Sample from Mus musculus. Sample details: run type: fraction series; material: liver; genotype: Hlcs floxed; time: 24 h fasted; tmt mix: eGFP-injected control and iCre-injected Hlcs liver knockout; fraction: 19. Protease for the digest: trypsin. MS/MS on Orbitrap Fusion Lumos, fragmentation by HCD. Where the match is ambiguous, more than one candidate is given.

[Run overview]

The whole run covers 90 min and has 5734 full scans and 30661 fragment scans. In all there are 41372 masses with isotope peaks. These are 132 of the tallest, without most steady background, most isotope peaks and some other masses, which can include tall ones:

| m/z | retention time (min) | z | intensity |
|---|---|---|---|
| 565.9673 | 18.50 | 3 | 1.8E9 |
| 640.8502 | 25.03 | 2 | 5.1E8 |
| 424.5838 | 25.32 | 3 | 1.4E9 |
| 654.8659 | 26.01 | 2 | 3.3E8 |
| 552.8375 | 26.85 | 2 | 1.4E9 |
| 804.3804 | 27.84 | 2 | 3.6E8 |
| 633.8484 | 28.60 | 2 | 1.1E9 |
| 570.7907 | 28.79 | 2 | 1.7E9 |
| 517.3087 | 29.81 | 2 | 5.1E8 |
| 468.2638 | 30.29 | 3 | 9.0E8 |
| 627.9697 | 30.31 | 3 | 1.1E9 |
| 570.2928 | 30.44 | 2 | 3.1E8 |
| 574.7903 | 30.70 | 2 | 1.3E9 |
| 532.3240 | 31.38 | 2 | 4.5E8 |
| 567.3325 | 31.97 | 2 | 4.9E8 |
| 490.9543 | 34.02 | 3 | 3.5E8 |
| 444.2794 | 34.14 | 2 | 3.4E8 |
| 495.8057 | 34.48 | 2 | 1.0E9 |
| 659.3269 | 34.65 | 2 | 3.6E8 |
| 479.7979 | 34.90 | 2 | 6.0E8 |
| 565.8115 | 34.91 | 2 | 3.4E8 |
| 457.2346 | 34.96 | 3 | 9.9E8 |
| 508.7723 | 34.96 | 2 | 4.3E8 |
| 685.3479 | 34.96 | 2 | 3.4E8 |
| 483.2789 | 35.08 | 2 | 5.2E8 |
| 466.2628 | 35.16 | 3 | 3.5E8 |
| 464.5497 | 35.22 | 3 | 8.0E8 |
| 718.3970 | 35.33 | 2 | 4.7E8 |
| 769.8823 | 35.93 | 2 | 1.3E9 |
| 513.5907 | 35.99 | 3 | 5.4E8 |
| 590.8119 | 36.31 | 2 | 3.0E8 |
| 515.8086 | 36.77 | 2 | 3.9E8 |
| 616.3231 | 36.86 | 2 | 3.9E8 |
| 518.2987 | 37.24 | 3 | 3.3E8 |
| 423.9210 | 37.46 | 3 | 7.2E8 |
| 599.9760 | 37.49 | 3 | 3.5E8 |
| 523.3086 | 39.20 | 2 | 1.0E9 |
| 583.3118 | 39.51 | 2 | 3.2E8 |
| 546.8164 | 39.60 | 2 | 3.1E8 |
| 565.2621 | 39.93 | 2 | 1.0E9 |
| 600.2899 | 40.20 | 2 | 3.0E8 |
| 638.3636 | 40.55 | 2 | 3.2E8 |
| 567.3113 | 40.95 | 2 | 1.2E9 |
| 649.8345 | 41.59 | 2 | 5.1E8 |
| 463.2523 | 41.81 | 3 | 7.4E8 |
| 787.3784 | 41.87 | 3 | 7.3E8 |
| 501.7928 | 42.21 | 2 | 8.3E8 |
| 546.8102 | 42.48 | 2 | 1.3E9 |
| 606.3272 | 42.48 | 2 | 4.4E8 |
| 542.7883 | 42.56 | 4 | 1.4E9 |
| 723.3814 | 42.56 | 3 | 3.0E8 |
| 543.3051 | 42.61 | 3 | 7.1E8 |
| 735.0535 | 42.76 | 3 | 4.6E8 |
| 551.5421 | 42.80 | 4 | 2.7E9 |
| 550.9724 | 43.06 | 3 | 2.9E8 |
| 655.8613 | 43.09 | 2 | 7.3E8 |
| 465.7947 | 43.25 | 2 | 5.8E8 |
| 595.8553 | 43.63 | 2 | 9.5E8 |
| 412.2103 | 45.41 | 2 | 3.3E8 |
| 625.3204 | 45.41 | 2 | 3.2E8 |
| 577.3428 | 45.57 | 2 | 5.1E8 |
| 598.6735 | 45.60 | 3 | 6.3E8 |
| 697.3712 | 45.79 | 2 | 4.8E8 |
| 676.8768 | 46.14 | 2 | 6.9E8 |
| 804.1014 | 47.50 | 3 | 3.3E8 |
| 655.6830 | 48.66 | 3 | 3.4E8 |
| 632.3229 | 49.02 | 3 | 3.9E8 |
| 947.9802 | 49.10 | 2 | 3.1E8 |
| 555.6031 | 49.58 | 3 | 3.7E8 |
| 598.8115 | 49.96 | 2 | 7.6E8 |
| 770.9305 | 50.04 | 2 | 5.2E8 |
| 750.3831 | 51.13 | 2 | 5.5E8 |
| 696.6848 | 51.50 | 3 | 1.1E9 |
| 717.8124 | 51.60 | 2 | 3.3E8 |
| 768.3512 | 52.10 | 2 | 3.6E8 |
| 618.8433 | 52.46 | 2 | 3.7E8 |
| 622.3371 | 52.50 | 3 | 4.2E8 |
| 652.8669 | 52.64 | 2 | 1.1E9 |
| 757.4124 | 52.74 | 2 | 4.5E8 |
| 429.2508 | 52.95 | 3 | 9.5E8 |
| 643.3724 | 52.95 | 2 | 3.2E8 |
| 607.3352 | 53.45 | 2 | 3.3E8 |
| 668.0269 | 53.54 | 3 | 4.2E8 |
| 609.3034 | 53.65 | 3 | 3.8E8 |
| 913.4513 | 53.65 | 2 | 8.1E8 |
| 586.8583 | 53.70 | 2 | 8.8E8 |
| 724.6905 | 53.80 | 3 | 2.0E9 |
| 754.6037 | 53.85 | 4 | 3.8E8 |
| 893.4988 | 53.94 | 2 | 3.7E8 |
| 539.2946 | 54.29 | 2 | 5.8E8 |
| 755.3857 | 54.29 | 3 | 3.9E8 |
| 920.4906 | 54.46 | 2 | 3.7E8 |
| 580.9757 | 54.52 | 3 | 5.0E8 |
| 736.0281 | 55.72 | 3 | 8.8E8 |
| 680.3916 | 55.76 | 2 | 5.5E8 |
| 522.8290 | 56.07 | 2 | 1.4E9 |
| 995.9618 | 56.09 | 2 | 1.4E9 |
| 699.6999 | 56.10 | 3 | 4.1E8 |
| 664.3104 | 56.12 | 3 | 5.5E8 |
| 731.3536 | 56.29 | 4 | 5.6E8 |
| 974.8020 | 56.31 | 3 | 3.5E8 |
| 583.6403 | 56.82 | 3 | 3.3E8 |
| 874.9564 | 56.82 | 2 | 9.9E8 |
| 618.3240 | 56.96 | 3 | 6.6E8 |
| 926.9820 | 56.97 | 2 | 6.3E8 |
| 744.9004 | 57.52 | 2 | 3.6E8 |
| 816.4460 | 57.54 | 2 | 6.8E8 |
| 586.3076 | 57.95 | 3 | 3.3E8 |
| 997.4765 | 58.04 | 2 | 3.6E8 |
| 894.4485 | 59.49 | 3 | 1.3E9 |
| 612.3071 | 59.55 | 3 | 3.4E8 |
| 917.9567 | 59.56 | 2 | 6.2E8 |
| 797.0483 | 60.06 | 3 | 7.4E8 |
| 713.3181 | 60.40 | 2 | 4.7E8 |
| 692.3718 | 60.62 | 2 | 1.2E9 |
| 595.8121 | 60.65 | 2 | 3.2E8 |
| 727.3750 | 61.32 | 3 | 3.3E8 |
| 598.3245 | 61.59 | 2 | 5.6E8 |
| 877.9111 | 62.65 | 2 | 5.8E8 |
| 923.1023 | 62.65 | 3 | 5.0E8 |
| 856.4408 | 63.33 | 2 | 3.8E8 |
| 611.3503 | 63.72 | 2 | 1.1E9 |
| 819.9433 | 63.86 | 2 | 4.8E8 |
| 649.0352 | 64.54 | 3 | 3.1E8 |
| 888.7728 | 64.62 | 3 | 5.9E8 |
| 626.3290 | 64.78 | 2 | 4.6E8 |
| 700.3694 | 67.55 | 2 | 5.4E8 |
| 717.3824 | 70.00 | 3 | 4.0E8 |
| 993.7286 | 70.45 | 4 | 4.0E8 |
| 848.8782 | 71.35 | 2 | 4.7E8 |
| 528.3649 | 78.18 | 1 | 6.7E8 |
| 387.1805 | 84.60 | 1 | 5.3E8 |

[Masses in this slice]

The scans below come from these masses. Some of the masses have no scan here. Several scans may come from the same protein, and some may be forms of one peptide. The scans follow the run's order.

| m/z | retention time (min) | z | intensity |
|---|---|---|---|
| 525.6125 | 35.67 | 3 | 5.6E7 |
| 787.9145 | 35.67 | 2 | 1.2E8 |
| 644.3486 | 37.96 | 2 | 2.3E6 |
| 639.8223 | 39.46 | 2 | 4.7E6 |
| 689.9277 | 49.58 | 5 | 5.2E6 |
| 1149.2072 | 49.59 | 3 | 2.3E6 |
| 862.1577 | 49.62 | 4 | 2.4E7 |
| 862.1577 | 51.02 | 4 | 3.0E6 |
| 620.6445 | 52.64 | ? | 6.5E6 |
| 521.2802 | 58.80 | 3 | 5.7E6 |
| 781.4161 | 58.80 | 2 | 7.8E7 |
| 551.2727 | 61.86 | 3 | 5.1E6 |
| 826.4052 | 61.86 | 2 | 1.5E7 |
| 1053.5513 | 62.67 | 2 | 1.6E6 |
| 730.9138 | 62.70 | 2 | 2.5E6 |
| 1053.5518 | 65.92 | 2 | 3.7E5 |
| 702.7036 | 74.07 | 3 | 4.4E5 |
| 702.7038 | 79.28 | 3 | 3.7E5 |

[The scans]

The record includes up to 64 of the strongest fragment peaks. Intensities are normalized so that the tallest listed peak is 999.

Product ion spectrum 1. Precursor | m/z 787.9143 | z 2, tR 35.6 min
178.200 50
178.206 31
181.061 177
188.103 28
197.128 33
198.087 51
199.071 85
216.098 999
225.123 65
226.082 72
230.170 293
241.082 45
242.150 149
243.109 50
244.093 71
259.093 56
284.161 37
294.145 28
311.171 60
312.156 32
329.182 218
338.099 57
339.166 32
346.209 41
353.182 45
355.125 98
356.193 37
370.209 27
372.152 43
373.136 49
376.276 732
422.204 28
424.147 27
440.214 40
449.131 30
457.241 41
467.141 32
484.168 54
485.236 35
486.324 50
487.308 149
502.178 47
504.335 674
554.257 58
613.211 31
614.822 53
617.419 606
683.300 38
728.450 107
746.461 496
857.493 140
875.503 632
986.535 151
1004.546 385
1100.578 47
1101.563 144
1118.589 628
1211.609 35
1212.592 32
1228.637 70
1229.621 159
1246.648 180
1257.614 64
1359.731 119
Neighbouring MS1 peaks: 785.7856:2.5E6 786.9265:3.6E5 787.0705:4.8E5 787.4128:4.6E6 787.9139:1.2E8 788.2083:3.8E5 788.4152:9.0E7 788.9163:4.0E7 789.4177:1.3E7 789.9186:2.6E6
Sequence: SQLQNEEELQK[+229.1629]
Assignment confidence: 99%
Competing matches: n/a
Peak annotations: a2 = 188.103 | b2-H2O = 198.087 | b2-NH3 = 199.071 | b2 = 216.098 | internal NE-H2O = 226.082 | tag ion = 230.170 | internal EE-H2O = 241.082 | internal QL = 242.150 | internal QN = 243.109 | internal NE = 244.093 | internal EE = 259.093 | b3-H2O = 311.171 | b3-NH3 = 312.156 | b3 = 329.182 | internal NEE-H2O = 355.125 | internal LQN = 356.193 | internal QLQ = 370.209 | internal QNE = 372.152 | internal NEE = 373.136 | y1 = 376.276 | b4-NH3 = 440.214 | b4 = 457.241 | internal LQNE = 485.236 | y2-H2O = 486.324 | y2-NH3 = 487.308 | internal NEEE = 502.178 | y2 = 504.335 | b5-NH3 = 554.257 | y8-H2O^2 = 614.822 | y3 = 617.419 | b6-NH3 = 683.300 | y4-H2O = 728.450 | y4 = 746.461 | y5-H2O = 857.493 | y5 = 875.503 | y6-H2O = 986.535 | y6 = 1004.546 | y7-H2O = 1100.578 | y7-NH3 = 1101.563 | y7 = 1118.589 | y8-H2O = 1228.637 | y8-NH3 = 1229.621 | y8 = 1246.648 | y9 = 1359.731

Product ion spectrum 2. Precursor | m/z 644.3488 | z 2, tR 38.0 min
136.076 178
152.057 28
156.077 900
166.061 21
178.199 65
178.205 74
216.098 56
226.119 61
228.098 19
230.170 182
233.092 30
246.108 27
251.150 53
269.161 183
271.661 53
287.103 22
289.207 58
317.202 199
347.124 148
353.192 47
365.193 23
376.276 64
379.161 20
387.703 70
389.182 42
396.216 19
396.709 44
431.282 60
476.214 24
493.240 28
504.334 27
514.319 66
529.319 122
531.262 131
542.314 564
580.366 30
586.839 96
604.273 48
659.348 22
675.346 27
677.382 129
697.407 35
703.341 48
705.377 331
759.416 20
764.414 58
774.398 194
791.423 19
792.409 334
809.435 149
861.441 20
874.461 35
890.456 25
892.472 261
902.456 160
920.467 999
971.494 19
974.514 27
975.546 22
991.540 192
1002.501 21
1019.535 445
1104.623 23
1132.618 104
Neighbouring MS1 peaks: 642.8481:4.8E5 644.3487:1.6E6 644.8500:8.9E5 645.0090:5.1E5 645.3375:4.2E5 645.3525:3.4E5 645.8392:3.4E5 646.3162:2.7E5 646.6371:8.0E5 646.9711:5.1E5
Sequence: [+229.1629]-SPQYSQVIH
Assignment confidence: 99%
Competing matches: n/a
Peak annotations: imm. Y = 136.076 | y1 = 156.077 | internal SQ = 216.098 | internal PQ = 226.119 | tag ion = 230.170 | y2-H2O = 251.150 | y2 = 269.161 | a1 = 289.207 | b1 = 317.202 | internal QYS = 379.161 | internal PQY = 389.182 | internal PQYS = 476.214 | a3 = 514.319 | b3 = 542.314 | internal PQYSQ = 604.273 | a4 = 677.382 | internal PQYSQV = 703.341 | b4 = 705.377 | a5 = 764.414 | b5-H2O = 774.398 | b5 = 792.409 | a6 = 892.472 | b6-H2O = 902.456 | b6 = 920.467 | y8 = 971.494 | a7 = 991.540 | b7-NH3 = 1002.501 | b7 = 1019.535 | a8 = 1104.623 | b8 = 1132.618

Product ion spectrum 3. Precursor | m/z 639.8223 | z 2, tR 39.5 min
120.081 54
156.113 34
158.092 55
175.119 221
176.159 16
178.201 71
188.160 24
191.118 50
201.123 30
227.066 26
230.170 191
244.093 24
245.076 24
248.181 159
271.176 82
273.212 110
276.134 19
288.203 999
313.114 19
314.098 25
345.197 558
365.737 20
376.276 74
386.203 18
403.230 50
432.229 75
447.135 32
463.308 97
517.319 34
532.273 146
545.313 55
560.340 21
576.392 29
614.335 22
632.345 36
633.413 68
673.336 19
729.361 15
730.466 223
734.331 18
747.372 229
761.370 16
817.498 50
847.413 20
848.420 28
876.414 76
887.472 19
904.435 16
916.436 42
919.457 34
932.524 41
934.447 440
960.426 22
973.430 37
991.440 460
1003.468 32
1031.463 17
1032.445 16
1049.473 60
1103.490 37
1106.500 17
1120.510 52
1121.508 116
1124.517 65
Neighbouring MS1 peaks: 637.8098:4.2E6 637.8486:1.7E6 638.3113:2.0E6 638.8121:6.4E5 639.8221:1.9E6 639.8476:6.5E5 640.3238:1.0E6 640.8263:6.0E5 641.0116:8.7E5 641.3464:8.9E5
Sequence: [+229.1629]-N[+0.9840]SLSDEDLR
Assignment confidence: 99%
Competing matches: n/a
Peak annotations: y1-NH3 = 158.092 | y1 = 175.119 | internal SL = 201.123 | internal DE-H2O = 227.066 | tag ion = 230.170 | internal DE = 245.076 | y2-NH3 = 271.176 | y2 = 288.203 | b1 = 345.197 | y3-NH3 = 386.203 | y3 = 403.230 | b2 = 432.229 | internal SDED = 447.135 | a3 = 517.319 | y4 = 532.273 | b3 = 545.313 | b4-H2O = 614.335 | b4 = 632.345 | b5-H2O = 729.361 | y6 = 734.331 | b5 = 747.372 | y7 = 847.413 | a6 = 848.420 | b6 = 876.414 | y8-H2O = 916.436 | y8 = 934.447 | b7-H2O = 973.430 | b7 = 991.440

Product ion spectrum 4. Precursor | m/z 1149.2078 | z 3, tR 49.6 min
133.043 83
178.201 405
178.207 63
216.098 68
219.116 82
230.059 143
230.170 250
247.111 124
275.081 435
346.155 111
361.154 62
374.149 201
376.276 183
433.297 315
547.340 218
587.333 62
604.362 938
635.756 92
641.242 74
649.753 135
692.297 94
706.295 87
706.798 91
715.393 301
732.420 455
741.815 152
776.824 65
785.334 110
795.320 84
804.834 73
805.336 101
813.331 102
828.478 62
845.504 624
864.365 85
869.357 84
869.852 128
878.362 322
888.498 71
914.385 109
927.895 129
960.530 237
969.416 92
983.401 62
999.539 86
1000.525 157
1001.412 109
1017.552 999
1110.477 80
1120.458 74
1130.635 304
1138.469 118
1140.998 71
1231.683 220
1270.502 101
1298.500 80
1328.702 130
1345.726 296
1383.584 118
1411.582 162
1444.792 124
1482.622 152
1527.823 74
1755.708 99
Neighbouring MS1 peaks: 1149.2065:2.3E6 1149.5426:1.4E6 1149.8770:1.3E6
Sequence: C[+57.0215]NVSNTHTSHC[+57.0215]LASGEVM[+15.9949]VNTLGDLQGNGK[+229.1629]
Assignment confidence: 99%
Competing matches: n/a
Peak annotations: a1 = 133.043 | internal NT = 216.098 | internal VM[+15.9949]-CO = 219.116 | tag ion = 230.170 | internal VM[+15.9949] = 247.111 | b2 = 275.081 | a3 = 346.155 | internal M[+15.9949]VN = 361.154 | b3 = 374.149 | y1 = 376.276 | y2 = 433.297 | y3 = 547.340 | y4-NH3 = 587.333 | y4 = 604.362 | b11-NH3^2 = 641.242 | b11^2 = 649.753 | b12^2 = 706.295 | b12^2 M+1 = 706.798 | y5-NH3 = 715.393 | y5 = 732.420 | b13^2 = 741.815 | b14-NH3^2 = 776.824 | b14^2 = 785.334 | b7-H2O = 795.320 | b15-H2O^2 = 804.834 | b15-H2O^2 M+1 = 805.336 | b7 = 813.331 | y6-NH3 = 828.478 | y6 = 845.504 | b16-H2O^2 = 869.357 | b16-NH3^2 = 869.852 | b16^2 = 878.362 | b8 = 914.385 | b17^2 = 927.895 | y7 = 960.530 | b9-H2O = 983.401 | y8-H2O = 999.539 | y8-NH3 = 1000.525 | b9 = 1001.412 | y8 = 1017.552 | a10 = 1110.477 | b10-H2O = 1120.458 | y9 = 1130.635 | b10 = 1138.469 | y10 = 1231.683 | a11 = 1270.502 | b11 = 1298.500 | y11-NH3 = 1328.702 | y11 = 1345.726 | a12 = 1383.584 | b12 = 1411.582 | y12 = 1444.792 | b13 = 1482.622 | y13-CH4SO = 1527.823 | b16 = 1755.708

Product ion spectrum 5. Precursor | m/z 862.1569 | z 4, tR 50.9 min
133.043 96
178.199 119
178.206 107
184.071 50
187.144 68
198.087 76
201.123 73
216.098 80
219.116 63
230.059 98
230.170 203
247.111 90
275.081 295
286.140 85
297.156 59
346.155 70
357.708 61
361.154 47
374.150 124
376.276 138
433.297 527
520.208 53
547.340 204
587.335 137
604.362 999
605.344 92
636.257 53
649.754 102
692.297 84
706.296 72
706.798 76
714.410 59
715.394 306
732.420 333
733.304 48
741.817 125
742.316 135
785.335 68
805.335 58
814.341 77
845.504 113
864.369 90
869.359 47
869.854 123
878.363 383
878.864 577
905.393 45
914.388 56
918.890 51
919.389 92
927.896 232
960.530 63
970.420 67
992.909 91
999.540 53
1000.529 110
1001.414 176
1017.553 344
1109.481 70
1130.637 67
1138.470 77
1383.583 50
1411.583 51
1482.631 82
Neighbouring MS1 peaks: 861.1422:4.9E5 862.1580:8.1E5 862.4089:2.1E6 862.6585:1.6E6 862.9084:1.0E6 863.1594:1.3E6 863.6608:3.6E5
Same neutral mass as scan 4, at another charge. Shared peaks include scan 4's y2, y3, y4, y5, y6, y7, y8 and y9.
Sequence: C[+57.0215]NVSNTHTSHC[+57.0215]LASGEVM[+15.9949]VNTLGDLQGNGK[+229.1629]
Assignment confidence: 99%
Competing matches: n/a
Peak annotations: a1 = 133.043 | internal NT-H2O = 198.087 | internal NT = 216.098 | internal VM[+15.9949]-CO = 219.116 | tag ion = 230.170 | internal VM[+15.9949] = 247.111 | b2 = 275.081 | internal GEV = 286.140 | a3 = 346.155 | internal M[+15.9949]VN = 361.154 | b3 = 374.150 | y1 = 376.276 | y2 = 433.297 | y3 = 547.340 | y4-NH3 = 587.335 | y4 = 604.362 | b11^2 = 649.754 | b12^2 = 706.296 | b12^2 M+1 = 706.798 | y5-NH3 = 715.394 | y5 = 732.420 | b13-NH3^2 = 733.304 | b13^2 = 741.817 | b13^2 M+1 = 742.316 | b14^2 = 785.335 | b15-NH3^2 = 805.335 | y6 = 845.504 | b16-H2O^2 = 869.359 | b16-NH3^2 = 869.854 | b16^2 = 878.363 | b16^2 M+1 = 878.864 | b17-H2O^2 = 918.890 | b17-NH3^2 = 919.389 | b17^2 = 927.896 | y7 = 960.530 | b18-NH3^2 = 992.909 | y8-H2O = 999.540 | y8-NH3 = 1000.529 | b9 = 1001.414 | y8 = 1017.553 | y9 = 1130.637 | b10 = 1138.470 | a12 = 1383.583 | b12 = 1411.583 | b13 = 1482.631

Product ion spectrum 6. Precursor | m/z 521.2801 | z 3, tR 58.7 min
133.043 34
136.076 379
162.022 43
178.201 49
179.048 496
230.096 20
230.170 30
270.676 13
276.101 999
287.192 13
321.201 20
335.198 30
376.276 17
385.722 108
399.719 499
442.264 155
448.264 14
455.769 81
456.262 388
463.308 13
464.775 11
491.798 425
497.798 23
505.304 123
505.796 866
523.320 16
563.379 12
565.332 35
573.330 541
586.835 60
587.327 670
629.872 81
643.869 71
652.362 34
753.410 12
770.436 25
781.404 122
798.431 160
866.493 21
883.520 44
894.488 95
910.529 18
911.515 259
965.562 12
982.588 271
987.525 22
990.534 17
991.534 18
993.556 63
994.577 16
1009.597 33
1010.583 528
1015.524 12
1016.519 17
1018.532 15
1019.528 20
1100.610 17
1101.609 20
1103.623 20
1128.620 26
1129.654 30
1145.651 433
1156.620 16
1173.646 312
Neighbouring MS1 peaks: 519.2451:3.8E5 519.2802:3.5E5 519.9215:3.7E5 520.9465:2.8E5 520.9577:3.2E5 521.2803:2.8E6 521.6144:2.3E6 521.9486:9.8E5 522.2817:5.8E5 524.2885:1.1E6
Sequence: [+229.1629]-GPREEIVYLPC[+57.0215]
Assignment confidence: 99%
Competing matches: n/a
Peak annotations: imm. C(cam) = 133.043 | imm. Y = 136.076 | y1 = 179.048 | tag ion = 230.170 | b3^2 = 270.676 | y2 = 276.101 | b1 = 287.192 | b4^2 = 335.198 | b5^2 = 399.719 | b6^2 = 456.262 | b7^2 = 505.796 | b3-NH3 = 523.320 | b8^2 = 587.327 | b9^2 = 643.869 | b4-NH3 = 652.362 | a5 = 770.436 | b5-NH3 = 781.404 | b5 = 798.431 | a6 = 883.520 | b6-NH3 = 894.488 | b6 = 911.515 | a7 = 982.588 | b7-NH3 = 993.556 | b7 = 1010.583 | a8 = 1145.651 | b8-NH3 = 1156.620 | b8 = 1173.646

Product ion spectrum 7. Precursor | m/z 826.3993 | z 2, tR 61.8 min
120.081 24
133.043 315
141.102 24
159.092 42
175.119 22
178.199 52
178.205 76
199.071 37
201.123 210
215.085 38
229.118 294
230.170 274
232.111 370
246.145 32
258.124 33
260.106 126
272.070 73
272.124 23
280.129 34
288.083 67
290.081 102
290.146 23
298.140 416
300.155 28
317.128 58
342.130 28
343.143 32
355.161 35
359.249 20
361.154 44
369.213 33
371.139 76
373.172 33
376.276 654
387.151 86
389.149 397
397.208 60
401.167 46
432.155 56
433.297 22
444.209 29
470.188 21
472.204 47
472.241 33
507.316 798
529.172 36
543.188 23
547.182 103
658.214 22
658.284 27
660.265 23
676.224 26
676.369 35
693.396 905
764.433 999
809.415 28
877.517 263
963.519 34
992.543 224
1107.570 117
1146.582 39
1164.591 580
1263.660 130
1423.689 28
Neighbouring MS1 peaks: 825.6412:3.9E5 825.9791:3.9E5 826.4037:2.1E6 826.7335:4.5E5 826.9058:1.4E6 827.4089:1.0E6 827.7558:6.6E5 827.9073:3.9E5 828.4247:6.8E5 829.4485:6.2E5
Sequence: VEC[+57.0215]VGDDIAWMK[+229.1629]
Assignment confidence: 90%
Competing matches: n/a
Peak annotations: imm. C(cam) = 133.043 | imm. W = 159.092 | a2 = 201.123 | b2 = 229.118 | tag ion = 230.170 | internal C[+57.0215]V-CO = 232.111 | internal AW = 258.124 | internal C[+57.0215]V = 260.106 | internal EC[+57.0215]-H2O = 272.070 | internal VGD = 272.124 | internal GDD = 288.083 | internal EC[+57.0215] = 290.081 | internal DIA = 300.155 | internal C[+57.0215]VG = 317.128 | y1-NH3 = 359.249 | a3 = 361.154 | b3-H2O = 371.139 | y1 = 376.276 | internal VGDD = 387.151 | b3 = 389.149 | internal GDDI = 401.167 | internal C[+57.0215]VGD = 432.155 | y2 = 507.316 | b6 = 660.265 | y3-NH3 = 676.369 | y3 = 693.396 | y4 = 764.433 | y5 = 877.517 | y6 = 992.543 | y7 = 1107.570 | y8-H2O = 1146.582 | y8 = 1164.591 | y9 = 1263.660 | y10 = 1423.689

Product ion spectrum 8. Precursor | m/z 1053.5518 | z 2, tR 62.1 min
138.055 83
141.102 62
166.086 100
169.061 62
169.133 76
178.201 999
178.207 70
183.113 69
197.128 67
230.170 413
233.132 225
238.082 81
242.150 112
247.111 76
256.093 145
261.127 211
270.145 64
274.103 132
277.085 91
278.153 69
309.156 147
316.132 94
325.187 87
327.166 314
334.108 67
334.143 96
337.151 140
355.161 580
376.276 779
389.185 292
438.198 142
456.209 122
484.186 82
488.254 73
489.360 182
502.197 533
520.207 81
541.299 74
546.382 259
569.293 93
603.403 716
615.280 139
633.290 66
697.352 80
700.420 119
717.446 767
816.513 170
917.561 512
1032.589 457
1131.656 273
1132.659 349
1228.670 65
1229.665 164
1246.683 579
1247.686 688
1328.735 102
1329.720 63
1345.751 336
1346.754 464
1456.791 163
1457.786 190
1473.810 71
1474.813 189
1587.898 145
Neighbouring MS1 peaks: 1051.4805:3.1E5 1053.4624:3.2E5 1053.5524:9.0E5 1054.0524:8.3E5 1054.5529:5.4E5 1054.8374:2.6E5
Sequence: EGSVM[+15.9949]LQVDVDTVNGGLK[+229.1629]
Assignment confidence: 99%
Competing matches: n/a
Peak annotations: b2-H2O = 169.061 | tag ion = 230.170 | internal M[+15.9949]L-CO = 233.132 | internal LQ = 242.150 | internal VM[+15.9949] = 247.111 | b3-H2O = 256.093 | internal M[+15.9949]L = 261.127 | b3 = 274.103 | internal SVM[+15.9949]-H2O = 316.132 | internal SVM[+15.9949] = 334.143 | b4-H2O = 355.161 | y1 = 376.276 | internal M[+15.9949]LQ = 389.185 | b5-CH4SO = 456.209 | internal VM[+15.9949]LQ = 488.254 | y2 = 489.360 | b5-H2O = 502.197 | b5 = 520.207 | y3 = 546.382 | b6-CH4SO = 569.293 | y4 = 603.403 | b6-H2O = 615.280 | b6 = 633.290 | b7-CH4SO = 697.352 | y5-NH3 = 700.420 | y5 = 717.446 | y6 = 816.513 | y7 = 917.561 | y8 = 1032.589 | y9 = 1131.656 | y9 M+1 = 1132.659 | y10-H2O = 1228.670 | y10-NH3 = 1229.665 | y10 = 1246.683 | y10 M+1 = 1247.686 | y11-NH3 = 1328.735 | y11 = 1345.751 | y11 M+1 = 1346.754 | y12-NH3 = 1456.791 | y12-NH3 M+1 = 1457.786 | y12 = 1473.810

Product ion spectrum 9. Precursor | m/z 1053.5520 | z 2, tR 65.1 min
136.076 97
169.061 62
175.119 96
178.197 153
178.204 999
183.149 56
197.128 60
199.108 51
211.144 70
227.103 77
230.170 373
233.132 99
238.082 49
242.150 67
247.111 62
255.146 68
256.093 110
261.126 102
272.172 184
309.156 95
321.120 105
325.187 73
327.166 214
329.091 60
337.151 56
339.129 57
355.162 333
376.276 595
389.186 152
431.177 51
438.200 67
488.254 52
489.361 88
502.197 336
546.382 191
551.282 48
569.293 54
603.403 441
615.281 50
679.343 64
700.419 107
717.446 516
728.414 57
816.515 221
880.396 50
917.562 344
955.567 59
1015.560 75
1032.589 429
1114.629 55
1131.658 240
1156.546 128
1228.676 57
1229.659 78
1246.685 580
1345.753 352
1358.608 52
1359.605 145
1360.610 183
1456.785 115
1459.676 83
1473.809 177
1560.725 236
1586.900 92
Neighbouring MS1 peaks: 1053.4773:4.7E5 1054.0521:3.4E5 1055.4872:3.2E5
The same precursor as scan 8, but 3 min later. The peaks in common include scan 8's y5, y6, y7, y8, y9, y10, y11 and y12.
Sequence: EGSVM[+15.9949]LQVDVDTVNGGLK[+229.1629]
Assignment confidence: 99%
Competing matches: n/a
Peak annotations: b2-H2O = 169.061 | tag ion = 230.170 | internal M[+15.9949]L-CO = 233.132 | internal LQ = 242.150 | internal VM[+15.9949] = 247.111 | b3-H2O = 256.093 | internal M[+15.9949]L = 261.126 | b4-H2O = 355.162 | y1 = 376.276 | internal M[+15.9949]LQ = 389.186 | internal DVDT = 431.177 | internal VM[+15.9949]LQ = 488.254 | y2 = 489.361 | b5-H2O = 502.197 | y3 = 546.382 | b6-CH4SO = 569.293 | y4 = 603.403 | b6-H2O = 615.281 | y5-NH3 = 700.419 | y5 = 717.446 | y6 = 816.515 | y7 = 917.562 | y8-NH3 = 1015.560 | y8 = 1032.589 | y9-NH3 = 1114.629 | y9 = 1131.658 | y10-H2O = 1228.676 | y10-NH3 = 1229.659 | y10 = 1246.685 | y11 = 1345.753 | y12-NH3 = 1456.785 | y12 = 1473.809 | b15 = 1560.725 | y13 = 1586.900

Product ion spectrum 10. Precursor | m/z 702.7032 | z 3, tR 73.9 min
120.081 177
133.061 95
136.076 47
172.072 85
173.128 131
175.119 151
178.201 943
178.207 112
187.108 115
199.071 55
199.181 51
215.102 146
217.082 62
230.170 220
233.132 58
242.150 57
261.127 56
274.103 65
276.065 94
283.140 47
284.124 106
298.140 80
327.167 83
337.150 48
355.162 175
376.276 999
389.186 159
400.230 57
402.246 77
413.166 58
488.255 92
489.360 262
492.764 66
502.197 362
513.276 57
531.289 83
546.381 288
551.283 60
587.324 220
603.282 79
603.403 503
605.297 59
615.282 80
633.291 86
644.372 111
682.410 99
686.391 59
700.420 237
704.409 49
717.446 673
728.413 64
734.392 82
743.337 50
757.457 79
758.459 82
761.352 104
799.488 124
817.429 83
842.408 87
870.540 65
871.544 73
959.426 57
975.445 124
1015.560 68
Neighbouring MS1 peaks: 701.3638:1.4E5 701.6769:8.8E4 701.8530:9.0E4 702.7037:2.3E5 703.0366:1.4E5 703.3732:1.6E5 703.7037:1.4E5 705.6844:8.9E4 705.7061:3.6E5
The same neutral mass as scan 8, at another charge, but 12 min later. Recurring here: scan 8's b3, b6, y1, y2, y3, y4 and y5.
Sequence: EGSVM[+15.9949]LQVDVDTVNGGLK[+229.1629]
Assignment confidence: 98%
Competing matches: n/a
Peak annotations: internal NG = 172.072 | internal SV = 187.108 | internal DT-H2O = 199.071 | internal VD = 215.102 | internal DT = 217.082 | tag ion = 230.170 | internal M[+15.9949]L-CO = 233.132 | internal LQ = 242.150 | internal M[+15.9949]L = 261.127 | b3 = 274.103 | b4-H2O = 355.162 | y1 = 376.276 | internal M[+15.9949]LQ = 389.186 | internal VM[+15.9949]LQ = 488.255 | y2 = 489.360 | b5-H2O = 502.197 | y3 = 546.381 | y4 = 603.403 | a6 = 605.297 | b6-H2O = 615.282 | b6 = 633.291 | y5-NH3 = 700.420 | y5 = 717.446 | b7-H2O = 743.337 | b7 = 761.352 | y6-NH3 = 799.488 | b8-H2O = 842.408 | b9 = 975.445 | y8-NH3 = 1015.560

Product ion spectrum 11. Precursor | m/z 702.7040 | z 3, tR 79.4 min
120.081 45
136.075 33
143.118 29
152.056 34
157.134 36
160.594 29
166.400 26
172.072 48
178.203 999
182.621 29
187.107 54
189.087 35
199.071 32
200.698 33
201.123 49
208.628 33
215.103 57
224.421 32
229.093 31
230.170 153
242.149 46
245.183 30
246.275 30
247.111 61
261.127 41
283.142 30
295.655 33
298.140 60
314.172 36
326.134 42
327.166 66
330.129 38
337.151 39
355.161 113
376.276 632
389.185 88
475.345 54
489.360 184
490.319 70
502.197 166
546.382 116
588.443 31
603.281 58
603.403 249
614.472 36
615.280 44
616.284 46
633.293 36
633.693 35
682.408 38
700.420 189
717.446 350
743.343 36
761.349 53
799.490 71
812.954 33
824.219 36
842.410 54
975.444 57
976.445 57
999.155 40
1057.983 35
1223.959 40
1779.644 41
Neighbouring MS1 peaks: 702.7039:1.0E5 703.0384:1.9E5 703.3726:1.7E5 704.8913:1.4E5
The same neutral mass as scan 9, at another charge, but 14 min later. Recurring here: scan 9's y1, y2, y3, y4 and y5.
Sequence: EGSVM[+15.9949]LQVDVDTVNGGLK[+229.1629]
Assignment confidence: 90%
Competing matches: n/a
Peak annotations: internal NG = 172.072 | internal SV = 187.107 | internal TV = 201.123 | internal VD = 215.103 | internal NGG = 229.093 | tag ion = 230.170 | internal LQ = 242.149 | y2^2 = 245.183 | internal VM[+15.9949] = 247.111 | internal M[+15.9949]L = 261.127 | internal VDV = 314.172 | internal DVD = 330.129 | b4-H2O = 355.161 | y1 = 376.276 | internal M[+15.9949]LQ = 389.185 | y2 = 489.360 | b5-H2O = 502.197 | y3 = 546.382 | y4 = 603.403 | b6-H2O = 615.280 | b6 = 633.293 | y5-NH3 = 700.420 | y5 = 717.446 | b7-H2O = 743.343 | b7 = 761.349 | y6-NH3 = 799.490 | b8-H2O = 842.410 | b9 = 975.444 | b9 M+1 = 976.445

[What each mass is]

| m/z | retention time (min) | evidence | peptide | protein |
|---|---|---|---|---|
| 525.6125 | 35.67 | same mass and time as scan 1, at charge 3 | SQLQNEEELQK[+229.1629] | Cyp4a14 |
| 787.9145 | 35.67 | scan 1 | SQLQNEEELQK[+229.1629] | Cyp4a14 |
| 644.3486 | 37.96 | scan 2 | [+229.1629]-SPQYSQVIH | Selenbp2 (or a close relative) |
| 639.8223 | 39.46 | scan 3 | [+229.1629]-N[+0.9840]SLSDEDLR | Cyp4a14 |
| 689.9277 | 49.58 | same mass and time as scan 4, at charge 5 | C[+57.0215]NVSNTHTSHC[+57.0215]LASGEVM[+15.9949]VNTLGDLQGNGK[+229.1629] | Selenbp2 |
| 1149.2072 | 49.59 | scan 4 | C[+57.0215]NVSNTHTSHC[+57.0215]LASGEVM[+15.9949]VNTLGDLQGNGK[+229.1629] | Selenbp2 |
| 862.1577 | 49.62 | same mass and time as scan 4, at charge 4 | C[+57.0215]NVSNTHTSHC[+57.0215]LASGEVM[+15.9949]VNTLGDLQGNGK[+229.1629] | Selenbp2 |
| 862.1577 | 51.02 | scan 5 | C[+57.0215]NVSNTHTSHC[+57.0215]LASGEVM[+15.9949]VNTLGDLQGNGK[+229.1629] | Selenbp2 |
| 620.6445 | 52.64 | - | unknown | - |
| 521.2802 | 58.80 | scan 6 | [+229.1629]-GPREEIVYLPC[+57.0215] | Selenbp2 (or a close relative) |
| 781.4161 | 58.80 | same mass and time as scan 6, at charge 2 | [+229.1629]-GPREEIVYLPC[+57.0215] | Selenbp2 (or a close relative) |
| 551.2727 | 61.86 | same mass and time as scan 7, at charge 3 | VEC[+57.0215]VGDDIAWMK[+229.1629] | Pck1 |
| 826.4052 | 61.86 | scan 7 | VEC[+57.0215]VGDDIAWMK[+229.1629] | Pck1 |
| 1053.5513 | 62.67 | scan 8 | EGSVM[+15.9949]LQVDVDTVNGGLK[+229.1629] | Selenbp2 |
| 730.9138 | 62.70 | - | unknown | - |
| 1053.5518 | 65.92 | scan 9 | EGSVM[+15.9949]LQVDVDTVNGGLK[+229.1629] | Selenbp2 |
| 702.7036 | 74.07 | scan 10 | EGSVM[+15.9949]LQVDVDTVNGGLK[+229.1629] | Selenbp2 |
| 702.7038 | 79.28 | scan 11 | EGSVM[+15.9949]LQVDVDTVNGGLK[+229.1629] | Selenbp2 |

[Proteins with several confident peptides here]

- Scans 1 and 3: 2 peptides of Cytochrome P450 4A14 (Cyp4a14, O35728). These scans cover residues 269-279 and 301-309 of its 507 residues.
- Scans 2, 4, 5, 6, 8, 9, 10 and 11: 4 peptides of Selenium-binding protein 2 (Selenbp2, Q63836). These scans cover residues 21-31, 53-61, 131-160 and 420-437 of its 472 residues. 2 of the peptides could also come from a close relative.